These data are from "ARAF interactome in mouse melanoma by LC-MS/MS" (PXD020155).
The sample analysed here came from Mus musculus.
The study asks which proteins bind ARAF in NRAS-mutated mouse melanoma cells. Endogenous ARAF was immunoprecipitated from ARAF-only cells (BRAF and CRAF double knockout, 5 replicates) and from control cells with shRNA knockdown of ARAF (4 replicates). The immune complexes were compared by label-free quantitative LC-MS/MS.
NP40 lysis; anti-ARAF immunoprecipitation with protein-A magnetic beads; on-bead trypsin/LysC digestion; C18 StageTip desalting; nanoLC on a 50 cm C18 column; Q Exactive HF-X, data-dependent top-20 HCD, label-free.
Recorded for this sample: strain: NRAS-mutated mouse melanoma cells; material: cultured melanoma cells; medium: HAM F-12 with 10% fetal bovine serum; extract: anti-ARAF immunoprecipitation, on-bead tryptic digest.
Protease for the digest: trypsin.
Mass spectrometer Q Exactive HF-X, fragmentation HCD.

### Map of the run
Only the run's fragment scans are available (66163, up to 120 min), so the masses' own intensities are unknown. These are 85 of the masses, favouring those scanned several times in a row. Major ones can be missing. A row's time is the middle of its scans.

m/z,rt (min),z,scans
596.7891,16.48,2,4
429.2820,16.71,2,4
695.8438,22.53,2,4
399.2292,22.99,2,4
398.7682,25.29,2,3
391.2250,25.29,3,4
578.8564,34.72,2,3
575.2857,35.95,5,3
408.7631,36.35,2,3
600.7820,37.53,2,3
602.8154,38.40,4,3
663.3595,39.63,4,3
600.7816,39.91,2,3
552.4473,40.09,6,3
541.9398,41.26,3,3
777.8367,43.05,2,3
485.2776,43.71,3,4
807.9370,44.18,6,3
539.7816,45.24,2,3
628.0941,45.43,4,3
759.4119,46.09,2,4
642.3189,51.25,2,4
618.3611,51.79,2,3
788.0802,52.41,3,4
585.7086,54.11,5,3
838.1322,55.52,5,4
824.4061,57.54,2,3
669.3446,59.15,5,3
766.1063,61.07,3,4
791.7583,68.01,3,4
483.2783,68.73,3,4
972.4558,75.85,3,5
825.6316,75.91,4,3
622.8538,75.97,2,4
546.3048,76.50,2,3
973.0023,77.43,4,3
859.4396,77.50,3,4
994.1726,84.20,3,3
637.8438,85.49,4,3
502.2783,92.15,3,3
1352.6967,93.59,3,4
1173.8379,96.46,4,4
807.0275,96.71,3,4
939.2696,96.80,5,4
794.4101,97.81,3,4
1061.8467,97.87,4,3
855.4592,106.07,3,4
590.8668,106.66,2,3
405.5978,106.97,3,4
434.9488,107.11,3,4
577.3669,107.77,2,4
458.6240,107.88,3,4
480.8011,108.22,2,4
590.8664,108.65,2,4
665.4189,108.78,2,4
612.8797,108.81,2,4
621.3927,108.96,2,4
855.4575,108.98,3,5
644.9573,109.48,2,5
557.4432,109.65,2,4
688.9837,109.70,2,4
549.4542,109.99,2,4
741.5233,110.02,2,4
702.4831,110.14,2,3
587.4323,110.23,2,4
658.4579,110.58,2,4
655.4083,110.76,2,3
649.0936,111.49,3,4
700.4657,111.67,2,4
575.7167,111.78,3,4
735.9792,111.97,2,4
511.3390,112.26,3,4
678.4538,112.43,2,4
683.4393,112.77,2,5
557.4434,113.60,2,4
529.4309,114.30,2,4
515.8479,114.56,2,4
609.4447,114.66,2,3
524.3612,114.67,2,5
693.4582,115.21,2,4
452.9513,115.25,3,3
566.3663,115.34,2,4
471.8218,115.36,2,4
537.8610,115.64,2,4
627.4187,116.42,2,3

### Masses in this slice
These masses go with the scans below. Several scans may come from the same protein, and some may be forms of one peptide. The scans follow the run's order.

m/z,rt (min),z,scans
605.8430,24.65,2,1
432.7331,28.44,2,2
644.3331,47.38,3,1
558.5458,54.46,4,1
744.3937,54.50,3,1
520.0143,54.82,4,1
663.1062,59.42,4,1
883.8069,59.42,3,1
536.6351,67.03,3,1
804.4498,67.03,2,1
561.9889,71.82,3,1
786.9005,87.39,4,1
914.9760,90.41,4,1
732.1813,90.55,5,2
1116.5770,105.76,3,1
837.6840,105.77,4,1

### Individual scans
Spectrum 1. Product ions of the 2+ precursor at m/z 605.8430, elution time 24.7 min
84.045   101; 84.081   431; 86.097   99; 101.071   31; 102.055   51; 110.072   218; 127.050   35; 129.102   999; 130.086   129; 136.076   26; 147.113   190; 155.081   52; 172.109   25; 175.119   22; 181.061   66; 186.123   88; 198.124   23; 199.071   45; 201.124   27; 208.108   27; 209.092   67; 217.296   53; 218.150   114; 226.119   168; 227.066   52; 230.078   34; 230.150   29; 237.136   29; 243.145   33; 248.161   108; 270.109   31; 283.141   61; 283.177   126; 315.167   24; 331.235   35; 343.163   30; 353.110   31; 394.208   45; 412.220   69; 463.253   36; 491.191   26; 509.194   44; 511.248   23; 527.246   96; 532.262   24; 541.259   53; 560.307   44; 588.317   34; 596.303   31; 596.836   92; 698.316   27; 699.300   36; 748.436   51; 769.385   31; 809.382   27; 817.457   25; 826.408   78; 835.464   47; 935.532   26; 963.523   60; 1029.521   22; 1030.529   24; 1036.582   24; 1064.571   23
Candidates:
1. LYRTTLSQTK (fairly confident, 90%)
Protein: Unconventional myosin-Ib (Myo1b, P46735)
Peak assignments: 129.10 = y1-H2O | 84.08 = immonium K-NH3 | 147.11 = y1 | 130.09 = y1-NH3 | 248.16 = y2 | 84.05 = immonium Q-NH3 | 86.10 = immonium L/I | 596.84 = p-H2O^2+ | 963.52 = b8 | 748.44 = b6 | 835.46 = b7 | 463.25 = y4 | 101.07 = immonium Q | 230.15 = y2-H2O | 136.08 = immonium Y | 935.53 = a8 | 817.46 = b7-H2O | 1036.58 = a9 | 1064.57 = b9

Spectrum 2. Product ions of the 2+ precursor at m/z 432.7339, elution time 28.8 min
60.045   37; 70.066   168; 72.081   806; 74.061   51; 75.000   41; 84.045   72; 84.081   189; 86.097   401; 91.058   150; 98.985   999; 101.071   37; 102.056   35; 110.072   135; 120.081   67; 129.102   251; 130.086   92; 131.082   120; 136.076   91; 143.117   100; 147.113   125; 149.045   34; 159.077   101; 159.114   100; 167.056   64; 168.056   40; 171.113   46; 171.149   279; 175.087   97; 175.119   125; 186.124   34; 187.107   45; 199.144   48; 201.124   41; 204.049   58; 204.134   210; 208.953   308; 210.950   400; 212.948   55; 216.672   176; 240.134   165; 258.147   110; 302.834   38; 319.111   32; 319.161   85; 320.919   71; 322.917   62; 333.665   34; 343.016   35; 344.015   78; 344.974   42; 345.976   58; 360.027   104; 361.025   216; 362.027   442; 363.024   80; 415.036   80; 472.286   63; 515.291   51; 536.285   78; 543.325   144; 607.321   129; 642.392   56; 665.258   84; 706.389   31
Candidates:
1. ASVATLM[Oxidation]R (confident, 99%)
Protein: Unconventional myosin-Ib (Myo1b, P46735)
Peak assignments: 72.08 = immonium V | 86.10 = immonium L/I | 240.13 = b3-H2O | 543.33 = y5-CH4SO | 607.32 = y5 | 175.12 = y1 | 131.08 = a2 | 258.15 = b3 | 159.08 = b2 | 536.29 = y4 | 472.29 = y4-CH4SO | 642.39 = y6-CH4SO | 74.06 = immonium T | 60.05 = immonium S | 706.39 = y6

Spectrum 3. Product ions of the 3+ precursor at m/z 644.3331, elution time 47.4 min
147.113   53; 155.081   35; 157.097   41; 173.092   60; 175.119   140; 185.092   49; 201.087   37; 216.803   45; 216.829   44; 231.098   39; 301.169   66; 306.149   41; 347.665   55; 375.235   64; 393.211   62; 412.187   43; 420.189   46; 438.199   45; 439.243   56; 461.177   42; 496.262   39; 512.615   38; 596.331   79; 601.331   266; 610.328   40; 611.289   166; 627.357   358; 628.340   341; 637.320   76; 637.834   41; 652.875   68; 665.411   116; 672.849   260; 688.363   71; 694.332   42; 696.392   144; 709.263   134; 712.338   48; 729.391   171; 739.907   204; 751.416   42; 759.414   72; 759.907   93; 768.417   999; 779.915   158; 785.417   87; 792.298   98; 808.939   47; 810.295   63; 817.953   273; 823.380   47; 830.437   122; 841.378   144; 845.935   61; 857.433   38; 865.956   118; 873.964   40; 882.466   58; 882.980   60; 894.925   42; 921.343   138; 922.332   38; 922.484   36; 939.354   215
Candidates:
1. EAATTIAAYWHGTQVRR (fairly confident, 90%)
Protein: a variant or close relative of Unconventional myosin-Ib (Myo1b, P46735)
Peak assignments: 672.85 = y11^2+ | 779.92 = y13^2+ | 175.12 = y1 | 830.44 = y14^2+ | 865.96 = y15^2+ | 173.09 = a2 | 201.09 = b2

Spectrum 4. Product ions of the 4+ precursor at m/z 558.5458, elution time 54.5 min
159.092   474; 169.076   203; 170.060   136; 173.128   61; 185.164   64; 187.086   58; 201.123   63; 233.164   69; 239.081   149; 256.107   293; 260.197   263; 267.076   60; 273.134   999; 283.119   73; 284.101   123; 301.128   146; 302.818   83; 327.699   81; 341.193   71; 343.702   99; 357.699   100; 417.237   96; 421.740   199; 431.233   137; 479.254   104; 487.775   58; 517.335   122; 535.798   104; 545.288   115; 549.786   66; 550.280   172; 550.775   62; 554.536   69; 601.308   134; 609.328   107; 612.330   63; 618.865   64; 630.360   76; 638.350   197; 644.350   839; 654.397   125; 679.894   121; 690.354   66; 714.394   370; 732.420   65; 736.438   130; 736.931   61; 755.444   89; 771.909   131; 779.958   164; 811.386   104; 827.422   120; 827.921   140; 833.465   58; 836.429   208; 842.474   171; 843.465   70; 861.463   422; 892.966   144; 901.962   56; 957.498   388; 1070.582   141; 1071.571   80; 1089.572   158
Candidates:
1. NWPSRPYLFLDSTHKELK (confident, 98%)
Protein: Unconventional myosin-Ib (Myo1b, P46735)
Peak assignments: 273.13 = a2 | 644.35 = y16^3+ | 159.09 = immonium W | 957.50 = y8 | 714.39 = internal PSRPYL | 260.20 = y2 | 421.74 = y7^2+ | 842.47 = y7 | 301.13 = b2 | 1070.58 = y9 | 601.31 = internal PSRPY | 654.40 = y5 | 284.10 = b2-NH3 | 517.34 = y4 | 609.33 = y10^2+ | 535.80 = y9^2+ | 479.25 = y8^2+ | 755.44 = y6 | 327.70 = y5^2+ | 283.12 = b2-H2O | 341.19 = internal PSR

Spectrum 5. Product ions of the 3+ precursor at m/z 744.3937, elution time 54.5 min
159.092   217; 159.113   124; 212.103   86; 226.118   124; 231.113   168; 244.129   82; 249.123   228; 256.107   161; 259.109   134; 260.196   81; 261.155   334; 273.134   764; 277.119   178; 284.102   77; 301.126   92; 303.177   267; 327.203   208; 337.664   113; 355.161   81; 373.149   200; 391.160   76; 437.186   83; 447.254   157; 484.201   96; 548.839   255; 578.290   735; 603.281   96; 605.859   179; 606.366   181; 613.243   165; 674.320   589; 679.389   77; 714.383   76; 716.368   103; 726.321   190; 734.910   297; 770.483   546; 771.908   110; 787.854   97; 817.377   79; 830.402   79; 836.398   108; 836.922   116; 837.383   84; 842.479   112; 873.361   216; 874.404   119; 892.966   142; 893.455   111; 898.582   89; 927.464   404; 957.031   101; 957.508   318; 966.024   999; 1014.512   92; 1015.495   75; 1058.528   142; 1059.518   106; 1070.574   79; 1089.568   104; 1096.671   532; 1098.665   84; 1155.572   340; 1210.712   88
The same neutral mass as scan 4, at another charge and at about the same time. Shared peaks include scan 4's b2, y2, y7, y8 and y9.
Candidates:
1. NWPSRPYLFLDSTHKELK (fairly confident, 90%)
Protein: Unconventional myosin-Ib (Myo1b, P46735)
Peak assignments: 966.02 = y16^2+ | 273.13 = a2 | 957.51 = y8 | 159.09 = immonium W | 842.48 = y7 | 957.03 = y16-H2O^2+ | 1014.51 = b8 | 301.13 = b2 | 260.20 = y2 | 1070.57 = y9 | 284.10 = b2-NH3
Likely interfering peptide: EFNPTKPLLSVNK (2+, m/z 743.92): 261.16 = y2 | 277.12 = b2 | 391.16 = b3 | 447.25 = y4 | 1096.67 = y10 | 1210.71 = y11

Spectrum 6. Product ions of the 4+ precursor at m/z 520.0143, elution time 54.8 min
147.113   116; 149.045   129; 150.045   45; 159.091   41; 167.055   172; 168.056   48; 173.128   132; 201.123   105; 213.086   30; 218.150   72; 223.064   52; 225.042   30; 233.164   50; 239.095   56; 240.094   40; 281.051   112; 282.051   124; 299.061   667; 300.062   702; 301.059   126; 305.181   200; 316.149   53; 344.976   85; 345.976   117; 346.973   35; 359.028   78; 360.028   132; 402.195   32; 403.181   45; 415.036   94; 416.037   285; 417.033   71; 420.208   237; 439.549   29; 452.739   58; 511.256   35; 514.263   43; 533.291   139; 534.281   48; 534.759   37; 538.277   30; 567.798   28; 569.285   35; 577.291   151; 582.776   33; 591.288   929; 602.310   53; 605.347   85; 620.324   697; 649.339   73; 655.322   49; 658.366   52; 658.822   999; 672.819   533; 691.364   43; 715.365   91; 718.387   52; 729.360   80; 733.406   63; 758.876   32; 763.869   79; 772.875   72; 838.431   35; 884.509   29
Candidates:
1. LERDFSRYNYLSLDSAK (confident, 99%)
Protein: Unconventional myosin-Ib (Myo1b, P46735)
Peak assignments: 591.29 = b9^2+ | 620.32 = y6 | 672.82 = b10^2+ | 420.21 = y4 | 305.18 = y3 | 533.29 = y5 | 147.11 = y1 | 201.12 = y2-NH3 | 729.36 = b11^2+ | 763.87 = b12-H2O^2+ | 772.88 = b12^2+ | 218.15 = y2 | 733.41 = y7 | 452.74 = b7^2+ | 602.31 = y6-H2O | 316.15 = internal SLD | 655.32 = y16^3+ | 403.18 = y4-NH3 | 514.26 = b4 | 582.78 = b9-NH3^2+ | 402.20 = y4-H2O

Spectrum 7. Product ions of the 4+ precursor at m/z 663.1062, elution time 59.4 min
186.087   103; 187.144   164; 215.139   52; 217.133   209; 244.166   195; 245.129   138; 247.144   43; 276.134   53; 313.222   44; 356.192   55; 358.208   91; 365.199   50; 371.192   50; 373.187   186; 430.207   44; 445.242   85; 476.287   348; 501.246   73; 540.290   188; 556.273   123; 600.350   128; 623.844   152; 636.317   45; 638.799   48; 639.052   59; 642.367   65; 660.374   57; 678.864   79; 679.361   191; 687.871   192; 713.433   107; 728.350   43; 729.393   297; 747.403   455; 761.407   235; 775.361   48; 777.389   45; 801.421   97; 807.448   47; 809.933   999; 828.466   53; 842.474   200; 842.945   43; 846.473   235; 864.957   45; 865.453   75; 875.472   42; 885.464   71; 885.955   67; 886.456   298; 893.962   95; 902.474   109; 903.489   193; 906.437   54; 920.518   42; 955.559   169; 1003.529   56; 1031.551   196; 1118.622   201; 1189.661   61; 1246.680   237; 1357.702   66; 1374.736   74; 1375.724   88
Candidates:
1. KALYPSSVGQPFQGAYLEINKNPK (confident, 99%)
Protein: Unconventional myosin-Ib (Myo1b, P46735)
Peak assignments: 809.93 = y14^2+ | 747.40 = b7 | 476.29 = b4 | 729.39 = b7-H2O | 1246.68 = y11 | 761.41 = y13^2+ | 846.47 = b8 | 217.13 = internal PF-CO | 1118.62 = y9 | 842.47 = y7 | 1031.55 = b10 | 244.17 = y2 | 903.49 = b9 | 687.87 = y12^2+ | 679.36 = y12-NH3^2+ | 540.29 = y14^3+ | 373.19 = internal QPF | 955.56 = y8 | 623.84 = y11^2+ | 245.13 = internal PF | 600.35 = y5 | 556.27 = internal PSSVGQ | 902.47 = y16^2+ | 713.43 = y6 | 186.09 = internal GQ | 801.42 = y14-NH3^2+ | 893.96 = y16-NH3^2+ | 358.21 = y3 | 445.24 = internal ALYP | 678.86 = y12-H2O^2+ | 865.45 = y15-NH3^2+ | 1374.74 = y12 | 501.25 = internal QPFQ | 1357.70 = y12-NH3 | 642.37 = b6-H2O | 1189.66 = y10 | 660.37 = b6 | 276.13 = internal FQ | 828.47 = b8-H2O | 371.19 = internal PSSV | 365.20 = b7-H2O^2+ | 864.96 = y15-H2O^2+ | 313.22 = b3 | 430.21 = internal GQPF

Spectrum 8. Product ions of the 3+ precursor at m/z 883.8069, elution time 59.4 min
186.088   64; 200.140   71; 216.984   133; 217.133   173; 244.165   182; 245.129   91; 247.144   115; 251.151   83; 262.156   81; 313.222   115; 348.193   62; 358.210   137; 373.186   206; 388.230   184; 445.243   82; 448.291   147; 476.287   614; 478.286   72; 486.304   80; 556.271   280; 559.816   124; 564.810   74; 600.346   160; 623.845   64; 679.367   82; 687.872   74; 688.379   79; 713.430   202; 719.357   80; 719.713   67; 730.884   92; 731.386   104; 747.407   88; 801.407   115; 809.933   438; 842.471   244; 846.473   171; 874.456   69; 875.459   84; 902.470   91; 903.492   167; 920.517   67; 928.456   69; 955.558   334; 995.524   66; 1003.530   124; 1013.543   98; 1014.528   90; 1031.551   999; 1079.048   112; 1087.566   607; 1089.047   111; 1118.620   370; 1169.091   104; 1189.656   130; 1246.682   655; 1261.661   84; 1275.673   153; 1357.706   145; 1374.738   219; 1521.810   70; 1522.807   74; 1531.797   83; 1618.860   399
Same neutral mass as scan 7, at another charge and at about the same time. Shared peaks include scan 7's y9, y10, y11, y11^2+, y12, y12^2+, y14^2+ and y16^2+.
Candidates:
1. KALYPSSVGQPFQGAYLEINKNPK (confident, 99%)
Protein: Unconventional myosin-Ib (Myo1b, P46735)
Peak assignments: 1031.55 = b10 | 1246.68 = y11 | 476.29 = b4 | 1087.57 = y20^2+ | 809.93 = y14^2+ | 1618.86 = y14 | 1118.62 = y9 | 955.56 = y8 | 556.27 = internal PSSVGQ | 842.47 = y7 | 1374.74 = y12 | 373.19 = internal QPF | 713.43 = y6 | 244.17 = y2 | 217.13 = internal PF-CO | 846.47 = b8 | 903.49 = b9 | 600.35 = y5 | 1275.67 = b12 | 448.29 = a4 | 1357.71 = y12-NH3 | 358.21 = y3 | 1189.66 = y10 | 559.82 = y9^2+ | 313.22 = b3 | 1079.05 = y20-NH3^2+ | 731.39 = b14^2+ isotope | 1169.09 = y21^2+ | 1013.54 = b10-H2O | 730.88 = b14^2+ | 245.13 = internal PF | 902.47 = y16^2+ | 1014.53 = b10-NH3 | 747.41 = b7 | 1531.80 = b15 | 445.24 = internal ALYP | 679.37 = y12-NH3^2+ | 486.30 = y4 | 688.38 = y12^2+ isotope | 687.87 = y12^2+ | 1522.81 = y13 isotope | 564.81 = b11^2+ | 478.29 = y8^2+ | 200.14 = b2 | 1521.81 = y13 | 995.52 = y18^2+ | 186.09 = internal GQ | 623.85 = y11^2+ | 348.19 = internal ALY

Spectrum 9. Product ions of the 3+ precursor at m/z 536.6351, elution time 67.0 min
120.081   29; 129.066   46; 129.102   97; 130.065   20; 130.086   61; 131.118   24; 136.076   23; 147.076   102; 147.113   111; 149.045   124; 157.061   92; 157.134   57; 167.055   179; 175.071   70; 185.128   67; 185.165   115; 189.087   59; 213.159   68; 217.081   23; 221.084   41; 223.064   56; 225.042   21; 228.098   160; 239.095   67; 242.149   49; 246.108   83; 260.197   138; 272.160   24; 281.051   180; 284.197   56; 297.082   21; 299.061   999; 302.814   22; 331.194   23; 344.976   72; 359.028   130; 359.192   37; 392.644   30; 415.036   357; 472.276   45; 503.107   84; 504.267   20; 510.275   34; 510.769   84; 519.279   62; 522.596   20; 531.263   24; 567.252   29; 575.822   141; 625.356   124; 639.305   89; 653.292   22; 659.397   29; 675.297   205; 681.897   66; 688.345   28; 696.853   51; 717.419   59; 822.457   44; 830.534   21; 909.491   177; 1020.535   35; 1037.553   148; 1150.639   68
Candidates:
1. SSALVIQSYIRGWK (confident, 99%)
Protein: Unconventional myosin-Ib (Myo1b, P46735)
Peak assignments: 909.49 = y7 | 228.10 = b3-H2O | 1037.55 = y8 | 575.82 = y9^2+ | 625.36 = y10^2+ | 147.11 = y1 | 147.08 = a2 | 129.10 = y1-H2O | 157.06 = b2-H2O | 510.77 = y8-NH3^2+ | 246.11 = b3 | 175.07 = b2 | 1150.64 = y9 | 681.90 = y11^2+ | 519.28 = y8^2+ | 130.09 = y1-NH3 | 717.42 = y12^2+ | 284.20 = internal ALV | 822.46 = y6 | 359.19 = b4 | 1020.54 = y8-NH3 | 510.28 = y8-H2O^2+ | 659.40 = y5 | 272.16 = internal SAL | 136.08 = immonium Y

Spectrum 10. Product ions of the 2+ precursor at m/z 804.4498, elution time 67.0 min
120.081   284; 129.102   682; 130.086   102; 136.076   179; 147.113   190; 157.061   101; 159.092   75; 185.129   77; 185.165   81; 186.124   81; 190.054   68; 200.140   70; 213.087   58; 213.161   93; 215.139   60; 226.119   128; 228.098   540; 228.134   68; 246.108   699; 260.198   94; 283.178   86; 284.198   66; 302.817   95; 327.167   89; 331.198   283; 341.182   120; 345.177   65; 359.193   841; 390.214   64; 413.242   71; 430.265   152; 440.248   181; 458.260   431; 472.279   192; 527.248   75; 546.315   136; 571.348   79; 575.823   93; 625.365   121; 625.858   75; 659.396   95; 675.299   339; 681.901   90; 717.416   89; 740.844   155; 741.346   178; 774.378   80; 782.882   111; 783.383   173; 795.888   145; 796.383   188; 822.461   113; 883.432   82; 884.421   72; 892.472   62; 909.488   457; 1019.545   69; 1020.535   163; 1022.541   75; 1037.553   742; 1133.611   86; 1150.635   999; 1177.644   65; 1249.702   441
The same neutral mass as scan 9, in a different charge state and at about the same time. The peaks in common include scan 9's y5, y6, y7, y8, y9, y9^2+, y11^2+ and y12^2+.
Candidates:
1. SSALVIQSYIRGWK (confident, 99%)
Protein: Unconventional myosin-Ib (Myo1b, P46735)
Peak assignments: 1150.64 = y9 | 359.19 = b4 | 1037.55 = y8 | 246.11 = b3 | 129.10 = y1-H2O | 228.10 = b3-H2O | 909.49 = y7 | 1249.70 = y10 | 458.26 = b5 | 331.20 = a4 | 147.11 = y1 | 440.25 = b5-H2O | 136.08 = immonium Y | 430.27 = a5 | 546.32 = y4 | 341.18 = b4-H2O | 822.46 = y6 | 130.09 = y1-NH3 | 157.06 = b2-H2O | 659.40 = y5 | 213.16 = internal LV | 575.82 = y9^2+ | 681.90 = y11^2+ | 717.42 = y12^2+ | 1133.61 = y9-NH3 | 185.17 = internal LV-CO | 571.35 = b6 | 185.13 = internal AL | 159.09 = immonium W | 1019.55 = y8-H2O | 284.20 = internal ALV | 390.21 = y3 | 892.47 = y7-NH3

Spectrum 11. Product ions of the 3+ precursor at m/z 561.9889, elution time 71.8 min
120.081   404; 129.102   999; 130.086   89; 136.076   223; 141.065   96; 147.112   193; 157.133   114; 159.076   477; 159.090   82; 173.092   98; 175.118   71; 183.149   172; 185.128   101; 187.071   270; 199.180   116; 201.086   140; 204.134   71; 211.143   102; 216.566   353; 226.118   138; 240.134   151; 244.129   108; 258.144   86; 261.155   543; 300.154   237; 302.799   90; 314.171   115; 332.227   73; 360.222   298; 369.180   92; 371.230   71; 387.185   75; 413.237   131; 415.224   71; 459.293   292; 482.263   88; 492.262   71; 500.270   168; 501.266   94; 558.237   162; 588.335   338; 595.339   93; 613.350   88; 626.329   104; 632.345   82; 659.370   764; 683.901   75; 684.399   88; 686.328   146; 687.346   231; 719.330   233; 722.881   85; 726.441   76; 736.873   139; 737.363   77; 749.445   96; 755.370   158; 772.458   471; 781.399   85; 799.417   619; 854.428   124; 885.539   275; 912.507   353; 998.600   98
Candidates:
1. DAIEEKIIIAEVVNK (confident, 99%)
Protein: Unconventional myosin-Ib (Myo1b, P46735)
Peak assignments: 129.10 = y1-H2O | 659.37 = y6 | 799.42 = b7 | 261.16 = y2 | 159.08 = a2 | 772.46 = y7 | 912.51 = b8 | 588.34 = y5 | 360.22 = y3 | 459.29 = y4 | 885.54 = y8 | 187.07 = b2 | 300.15 = b3 | 147.11 = y1 | 500.27 = internal IEEK | 558.24 = b5 | 240.13 = internal EK-H2O | 686.33 = b6 | 201.09 = internal AE | 413.24 = internal IAEV | 314.17 = internal AIE | 157.13 = internal AI-CO | 244.13 = y2-NH3 | 185.13 = internal AI | 173.09 = internal AE-CO | 749.45 = y13^2+ | 130.09 = y1-NH3 | 684.40 = y12-NH3^2+ | 258.14 = internal EK | 781.40 = b7-H2O | 683.90 = y12-H2O^2+ | 387.19 = internal EEK | 371.23 = internal EKI

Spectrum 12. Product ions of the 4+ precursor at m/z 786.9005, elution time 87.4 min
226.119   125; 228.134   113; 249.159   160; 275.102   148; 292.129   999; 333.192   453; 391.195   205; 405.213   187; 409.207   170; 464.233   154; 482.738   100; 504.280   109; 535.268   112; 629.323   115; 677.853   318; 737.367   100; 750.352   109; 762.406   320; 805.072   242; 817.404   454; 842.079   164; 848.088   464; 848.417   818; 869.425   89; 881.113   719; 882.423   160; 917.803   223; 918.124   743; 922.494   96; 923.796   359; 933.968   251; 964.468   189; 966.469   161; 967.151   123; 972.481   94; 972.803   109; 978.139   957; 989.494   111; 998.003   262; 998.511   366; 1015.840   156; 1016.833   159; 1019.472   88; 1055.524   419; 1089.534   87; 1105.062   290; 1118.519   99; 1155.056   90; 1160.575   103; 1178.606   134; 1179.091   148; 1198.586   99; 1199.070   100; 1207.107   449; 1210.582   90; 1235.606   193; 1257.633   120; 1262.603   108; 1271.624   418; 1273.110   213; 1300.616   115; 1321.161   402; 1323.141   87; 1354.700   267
Candidates:
1. VLYQVEGFVDKNNDLLYRDLSQAMWK (confident, 99%)
Protein: Unconventional myosin-Ib (Myo1b, P46735)
Peak assignments: 292.13 = internal YQ | 978.14 = y24^3+ | 848.42 = y21^3+ isotope | 881.11 = y22^3+ | 848.09 = y21^3+ | 333.19 = y2 | 1207.11 = y20^2+ | 1055.52 = y17^2+ | 1271.62 = y21^2+ | 1321.16 = y22^2+ | 998.51 = y16^2+ isotope | 923.80 = y23^3+ | 762.41 = y12^2+ | 1105.06 = y18^2+ | 998.00 = y16^2+ | 933.97 = y15^2+ | 805.07 = y20^3+ | 391.20 = internal YQV | 405.21 = internal LYQ | 1015.84 = y25^3+ | 464.23 = y3 | 1178.61 = y19^2+ | 228.13 = internal QV | 535.27 = y4 | 989.49 = y16-NH3^2+ | 750.35 = y6 | 504.28 = b4 | 1262.60 = y21-H2O^2+ | 1198.59 = y20-NH3^2+

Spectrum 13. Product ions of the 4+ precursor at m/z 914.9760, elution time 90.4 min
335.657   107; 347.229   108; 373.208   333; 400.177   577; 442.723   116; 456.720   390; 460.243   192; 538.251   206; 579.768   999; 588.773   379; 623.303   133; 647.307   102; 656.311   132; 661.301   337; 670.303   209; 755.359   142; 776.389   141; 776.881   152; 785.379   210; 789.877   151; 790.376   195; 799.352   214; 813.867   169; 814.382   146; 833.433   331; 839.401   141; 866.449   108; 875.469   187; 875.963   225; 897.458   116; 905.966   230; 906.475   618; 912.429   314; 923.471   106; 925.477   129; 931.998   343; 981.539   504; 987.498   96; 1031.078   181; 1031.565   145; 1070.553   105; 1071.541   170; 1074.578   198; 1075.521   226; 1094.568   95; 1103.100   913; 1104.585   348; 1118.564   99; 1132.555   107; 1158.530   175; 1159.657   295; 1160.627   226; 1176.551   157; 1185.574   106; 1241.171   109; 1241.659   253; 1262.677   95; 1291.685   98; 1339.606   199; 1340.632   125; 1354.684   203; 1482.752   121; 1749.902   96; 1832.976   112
Candidates:
1. RFDHNEIYTYIGSVVISVNPYRSLPIYSPEK (confident, 99%)
Protein: Unconventional myosin-Ib (Myo1b, P46735)
Peak assignments: 579.77 = b9-H2O^2+ | 1103.10 = y20^2+ | 400.18 = b6^2+ | 981.54 = y17^2+ | 456.72 = b7^2+ | 588.77 = b9^2+ | 932.00 = y16^2+ | 661.30 = b10-H2O^2+ | 373.21 = y3 | 833.43 = y7 | 912.43 = b7 | 1159.66 = y21^2+ | 875.96 = y15^2+ isotope | 799.35 = b6 | 670.30 = b5 | 538.25 = b8^2+ | 1339.61 = b10 | 1074.58 = y19^2+ | 790.38 = b13-NH3^2+ | 460.24 = y4 | 875.47 = y15^2+ | 1031.08 = y18^2+ | 1158.53 = b9-H2O | 1176.55 = b9 | 789.88 = b13-H2O^2+ | 755.36 = b12^2+ | 839.40 = b14-H2O^2+ | 623.30 = y5 | 1241.17 = y22^2+ | 866.45 = y15-H2O^2+ | 335.66 = b5^2+ | 1118.56 = y29^3+ | 1291.69 = y23^2+ | 1749.90 = y15 | 1094.57 = y20-NH3^2+

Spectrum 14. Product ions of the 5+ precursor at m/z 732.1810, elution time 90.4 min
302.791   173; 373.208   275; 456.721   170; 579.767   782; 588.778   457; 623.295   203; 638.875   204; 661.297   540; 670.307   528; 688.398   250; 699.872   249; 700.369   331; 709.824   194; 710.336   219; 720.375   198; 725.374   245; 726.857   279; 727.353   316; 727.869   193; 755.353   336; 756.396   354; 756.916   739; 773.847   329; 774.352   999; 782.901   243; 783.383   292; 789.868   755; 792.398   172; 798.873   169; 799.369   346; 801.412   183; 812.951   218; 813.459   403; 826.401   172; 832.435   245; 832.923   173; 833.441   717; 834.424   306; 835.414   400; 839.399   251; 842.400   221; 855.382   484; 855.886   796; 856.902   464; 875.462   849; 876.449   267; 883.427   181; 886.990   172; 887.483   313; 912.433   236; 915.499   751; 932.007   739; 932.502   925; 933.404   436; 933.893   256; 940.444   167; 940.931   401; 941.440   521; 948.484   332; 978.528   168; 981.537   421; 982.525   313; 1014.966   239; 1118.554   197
Same neutral mass as scan 13, in a different charge state and at about the same time. Recurring here: that scan's b9^2+, b12^2+, y3, y5, y7, y15^2+, y16^2+ and y17^2+.
Candidates:
1. RFDHNEIYTYIGSVVISVNPYRSLPIYSPEK (fairly confident, 90%)
Protein: Unconventional myosin-Ib (Myo1b, P46735)
Peak assignments: 932.50 = y16^2+ isotope | 875.46 = y15^2+ | 579.77 = b9-H2O^2+ | 789.87 = b13-H2O^2+ | 932.01 = y16^2+ | 833.44 = y7 | 661.30 = b10-H2O^2+ | 670.31 = b5 | 588.78 = b9^2+ | 981.54 = y17^2+ | 755.35 = b12^2+ | 727.35 = b11^2+ isotope | 726.86 = b11^2+ | 373.21 = y3 | 839.40 = b14-H2O^2+ | 912.43 = b7 | 623.30 = y5 | 456.72 = b7^2+ | 798.87 = b13^2+

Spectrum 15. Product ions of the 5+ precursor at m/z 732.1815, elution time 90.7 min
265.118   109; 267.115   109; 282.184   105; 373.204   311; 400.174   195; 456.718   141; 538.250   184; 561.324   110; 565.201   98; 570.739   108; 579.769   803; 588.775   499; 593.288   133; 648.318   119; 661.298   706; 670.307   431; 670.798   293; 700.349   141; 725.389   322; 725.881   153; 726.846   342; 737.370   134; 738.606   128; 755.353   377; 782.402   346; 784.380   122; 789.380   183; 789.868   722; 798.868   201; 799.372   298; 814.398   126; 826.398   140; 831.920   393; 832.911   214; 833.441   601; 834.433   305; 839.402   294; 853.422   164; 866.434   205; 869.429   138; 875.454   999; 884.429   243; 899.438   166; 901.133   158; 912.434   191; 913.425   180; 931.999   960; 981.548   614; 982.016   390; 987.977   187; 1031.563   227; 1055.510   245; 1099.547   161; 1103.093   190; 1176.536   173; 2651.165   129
Same precursor as scan 14 and at about the same time. Recurring here: that scan's b11^2+, b12^2+, b13^2+, y3, y7, y15^2+, y16^2+ and y17^2+.
Candidates:
1. RFDHNEIYTYIGSVVISVNPYRSLPIYSPEK (confident, 99%)
Protein: Unconventional myosin-Ib (Myo1b, P46735)
Peak assignments: 875.45 = y15^2+ | 932.00 = y16^2+ | 579.77 = b9-H2O^2+ | 789.87 = b13-H2O^2+ | 661.30 = b10-H2O^2+ | 981.55 = y17^2+ | 833.44 = y7 | 588.78 = b9^2+ | 670.31 = b5 | 755.35 = b12^2+ | 782.40 = y13^2+ | 726.85 = b11^2+ | 725.39 = y12^2+ | 373.20 = y3 | 799.37 = b13^2+ isotope | 839.40 = b14-H2O^2+ | 884.43 = a7 | 798.87 = b13^2+ | 400.17 = b6^2+ | 912.43 = b7 | 1103.09 = y20^2+ | 538.25 = b8^2+ | 1176.54 = b9 | 456.72 = b7^2+ | 265.12 = internal YT | 267.12 = b6^3+

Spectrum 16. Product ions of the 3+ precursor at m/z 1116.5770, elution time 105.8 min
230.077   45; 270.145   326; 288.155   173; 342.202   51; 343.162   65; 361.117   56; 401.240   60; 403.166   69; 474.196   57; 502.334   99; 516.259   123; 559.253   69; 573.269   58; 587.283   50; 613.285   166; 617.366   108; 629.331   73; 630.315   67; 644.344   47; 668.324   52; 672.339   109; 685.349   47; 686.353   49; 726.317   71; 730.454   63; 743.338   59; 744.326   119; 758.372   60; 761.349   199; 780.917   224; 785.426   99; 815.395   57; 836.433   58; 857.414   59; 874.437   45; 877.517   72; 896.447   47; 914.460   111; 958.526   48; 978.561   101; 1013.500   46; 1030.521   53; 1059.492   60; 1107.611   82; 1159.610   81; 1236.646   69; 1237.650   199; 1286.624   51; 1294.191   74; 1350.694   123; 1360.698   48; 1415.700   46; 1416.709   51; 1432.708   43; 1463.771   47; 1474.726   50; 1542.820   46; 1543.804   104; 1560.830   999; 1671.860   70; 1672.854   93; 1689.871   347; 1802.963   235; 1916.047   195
Candidates:
1. SSLLDNMIGVGDMVLLEPLNEETFIDNLKK (confident, 99%)
Protein: Unconventional myosin-Ib (Myo1b, P46735)
Peak assignments: 1560.83 = y13 | 1689.87 = y14 | 270.15 = b3-H2O | 1802.96 = y15 | 780.92 = y13^2+ | 1237.65 = y22^2+ | 761.35 = b7 | 1916.05 = y16 | 288.16 = b3 | 613.29 = b6-NH3 | 516.26 = b5 | 1350.69 = y11 | 744.33 = b7-NH3 | 617.37 = y5 | 1543.80 = y13-NH3 | 978.56 = y8 | 502.33 = y4 | 1672.85 = y14-NH3 | 1107.61 = y9 | 1159.61 = y20^2+ | 1294.19 = y23^2+ | 877.52 = y7 | 1671.86 = y14-H2O | 1236.65 = y10 | 403.17 = internal VGDM | 630.32 = b6 | 343.16 = internal LDN | 730.45 = y6 | 401.24 = b4 | 743.34 = b7-H2O | 857.41 = b8-NH3 | 836.43 = y14-H2O^2+ | 361.12 = internal DNM | 1030.52 = b10 | 342.20 = internal LLD | 1416.71 = y25^2+ | 958.53 = y16^2+ | 1463.77 = y12 | 1013.50 = b10-NH3 | 1542.82 = y13-H2O | 874.44 = b8 | 230.08 = internal DN | 1432.71 = b14

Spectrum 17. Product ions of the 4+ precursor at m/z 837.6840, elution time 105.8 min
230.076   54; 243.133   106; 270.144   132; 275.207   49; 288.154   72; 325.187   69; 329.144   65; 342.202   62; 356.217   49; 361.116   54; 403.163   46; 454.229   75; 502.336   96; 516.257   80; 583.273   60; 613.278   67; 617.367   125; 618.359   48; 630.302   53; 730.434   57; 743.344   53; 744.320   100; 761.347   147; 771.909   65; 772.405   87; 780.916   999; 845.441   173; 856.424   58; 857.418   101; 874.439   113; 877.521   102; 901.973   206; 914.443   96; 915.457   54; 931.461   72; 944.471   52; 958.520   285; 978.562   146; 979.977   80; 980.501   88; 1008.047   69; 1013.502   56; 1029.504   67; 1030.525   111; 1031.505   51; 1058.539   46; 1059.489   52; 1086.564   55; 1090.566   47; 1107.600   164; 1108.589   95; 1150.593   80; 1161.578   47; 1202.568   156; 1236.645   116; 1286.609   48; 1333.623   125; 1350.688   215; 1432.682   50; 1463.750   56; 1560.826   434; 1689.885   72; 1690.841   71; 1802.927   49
Same neutral mass as scan 16, in a different charge state and at about the same time. Shared peaks include that scan's y10, y11, y12, y13, y13^2+, y14, y15 and y16^2+.
Candidates:
1. SSLLDNMIGVGDMVLLEPLNEETFIDNLKK (confident, 99%)
Protein: Unconventional myosin-Ib (Myo1b, P46735)
Peak assignments: 780.92 = y13^2+ | 1560.83 = y13 | 958.52 = y16^2+ | 1350.69 = y11 | 901.97 = y15^2+ | 845.44 = y14^2+ | 1107.60 = y9 | 1202.57 = b12 | 761.35 = b7 | 978.56 = y8 | 270.14 = b3-H2O | 617.37 = y5 | 1333.62 = b13 | 1236.65 = y10 | 874.44 = b8 | 1030.53 = b10 | 243.13 = internal LE | 877.52 = y7 | 857.42 = b8-NH3 | 744.32 = b7-NH3 | 914.44 = b9-NH3 | 502.34 = y4 | 772.41 = y13-NH3^2+ | 516.26 = b5 | 1150.59 = y20-H2O^2+ | 454.23 = internal EPLN | 1689.89 = y14 | 931.46 = b9 | 288.15 = b3 | 325.19 = internal PLN | 1008.05 = y17^2+ | 613.28 = b6-NH3 | 771.91 = y13-H2O^2+ | 329.14 = internal GVGD | 342.20 = internal LLD | 583.27 = internal PLNEE | 856.42 = b8-H2O | 730.43 = y6 | 1463.75 = y12 | 1013.50 = b10-NH3 | 230.08 = internal DN | 361.12 = internal DNM | 743.34 = b7-H2O | 630.30 = b6 | 1432.68 = b14 | 1802.93 = y15 | 356.22 = internal LLE | 275.21 = y2 | 1090.57 = y9-NH3 | 1058.54 = y28^3+ | 403.16 = internal VGDM

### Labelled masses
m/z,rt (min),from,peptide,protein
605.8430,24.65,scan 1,LYRTTLSQTK,Myo1b
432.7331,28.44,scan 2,ASVATLM[Oxidation]R,Myo1b
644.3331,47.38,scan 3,EAATTIAAYWHGTQVRR,a variant or close relative of Myo1b
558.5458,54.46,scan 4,NWPSRPYLFLDSTHKELK,Myo1b
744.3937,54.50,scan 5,NWPSRPYLFLDSTHKELK,Myo1b
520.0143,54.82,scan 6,LERDFSRYNYLSLDSAK,Myo1b
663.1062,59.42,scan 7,KALYPSSVGQPFQGAYLEINKNPK,Myo1b
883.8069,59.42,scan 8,KALYPSSVGQPFQGAYLEINKNPK,Myo1b
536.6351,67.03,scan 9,SSALVIQSYIRGWK,Myo1b
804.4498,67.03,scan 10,SSALVIQSYIRGWK,Myo1b
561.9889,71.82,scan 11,DAIEEKIIIAEVVNK,Myo1b
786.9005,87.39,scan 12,VLYQVEGFVDKNNDLLYRDLSQAMWK,Myo1b
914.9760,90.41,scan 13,RFDHNEIYTYIGSVVISVNPYRSLPIYSPEK,Myo1b
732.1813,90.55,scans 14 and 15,RFDHNEIYTYIGSVVISVNPYRSLPIYSPEK,Myo1b
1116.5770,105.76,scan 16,SSLLDNMIGVGDMVLLEPLNEETFIDNLKK,Myo1b
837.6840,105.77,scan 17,SSLLDNMIGVGDMVLLEPLNEETFIDNLKK,Myo1b

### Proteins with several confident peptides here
- Scans 1, 2, 3, 4, 5, 6, 7, 8, 9, 10, 11, 12, 13, 14, 15, 16 and 17: 11 peptides of Unconventional myosin-Ib (Myo1b, P46735) or of its close relatives.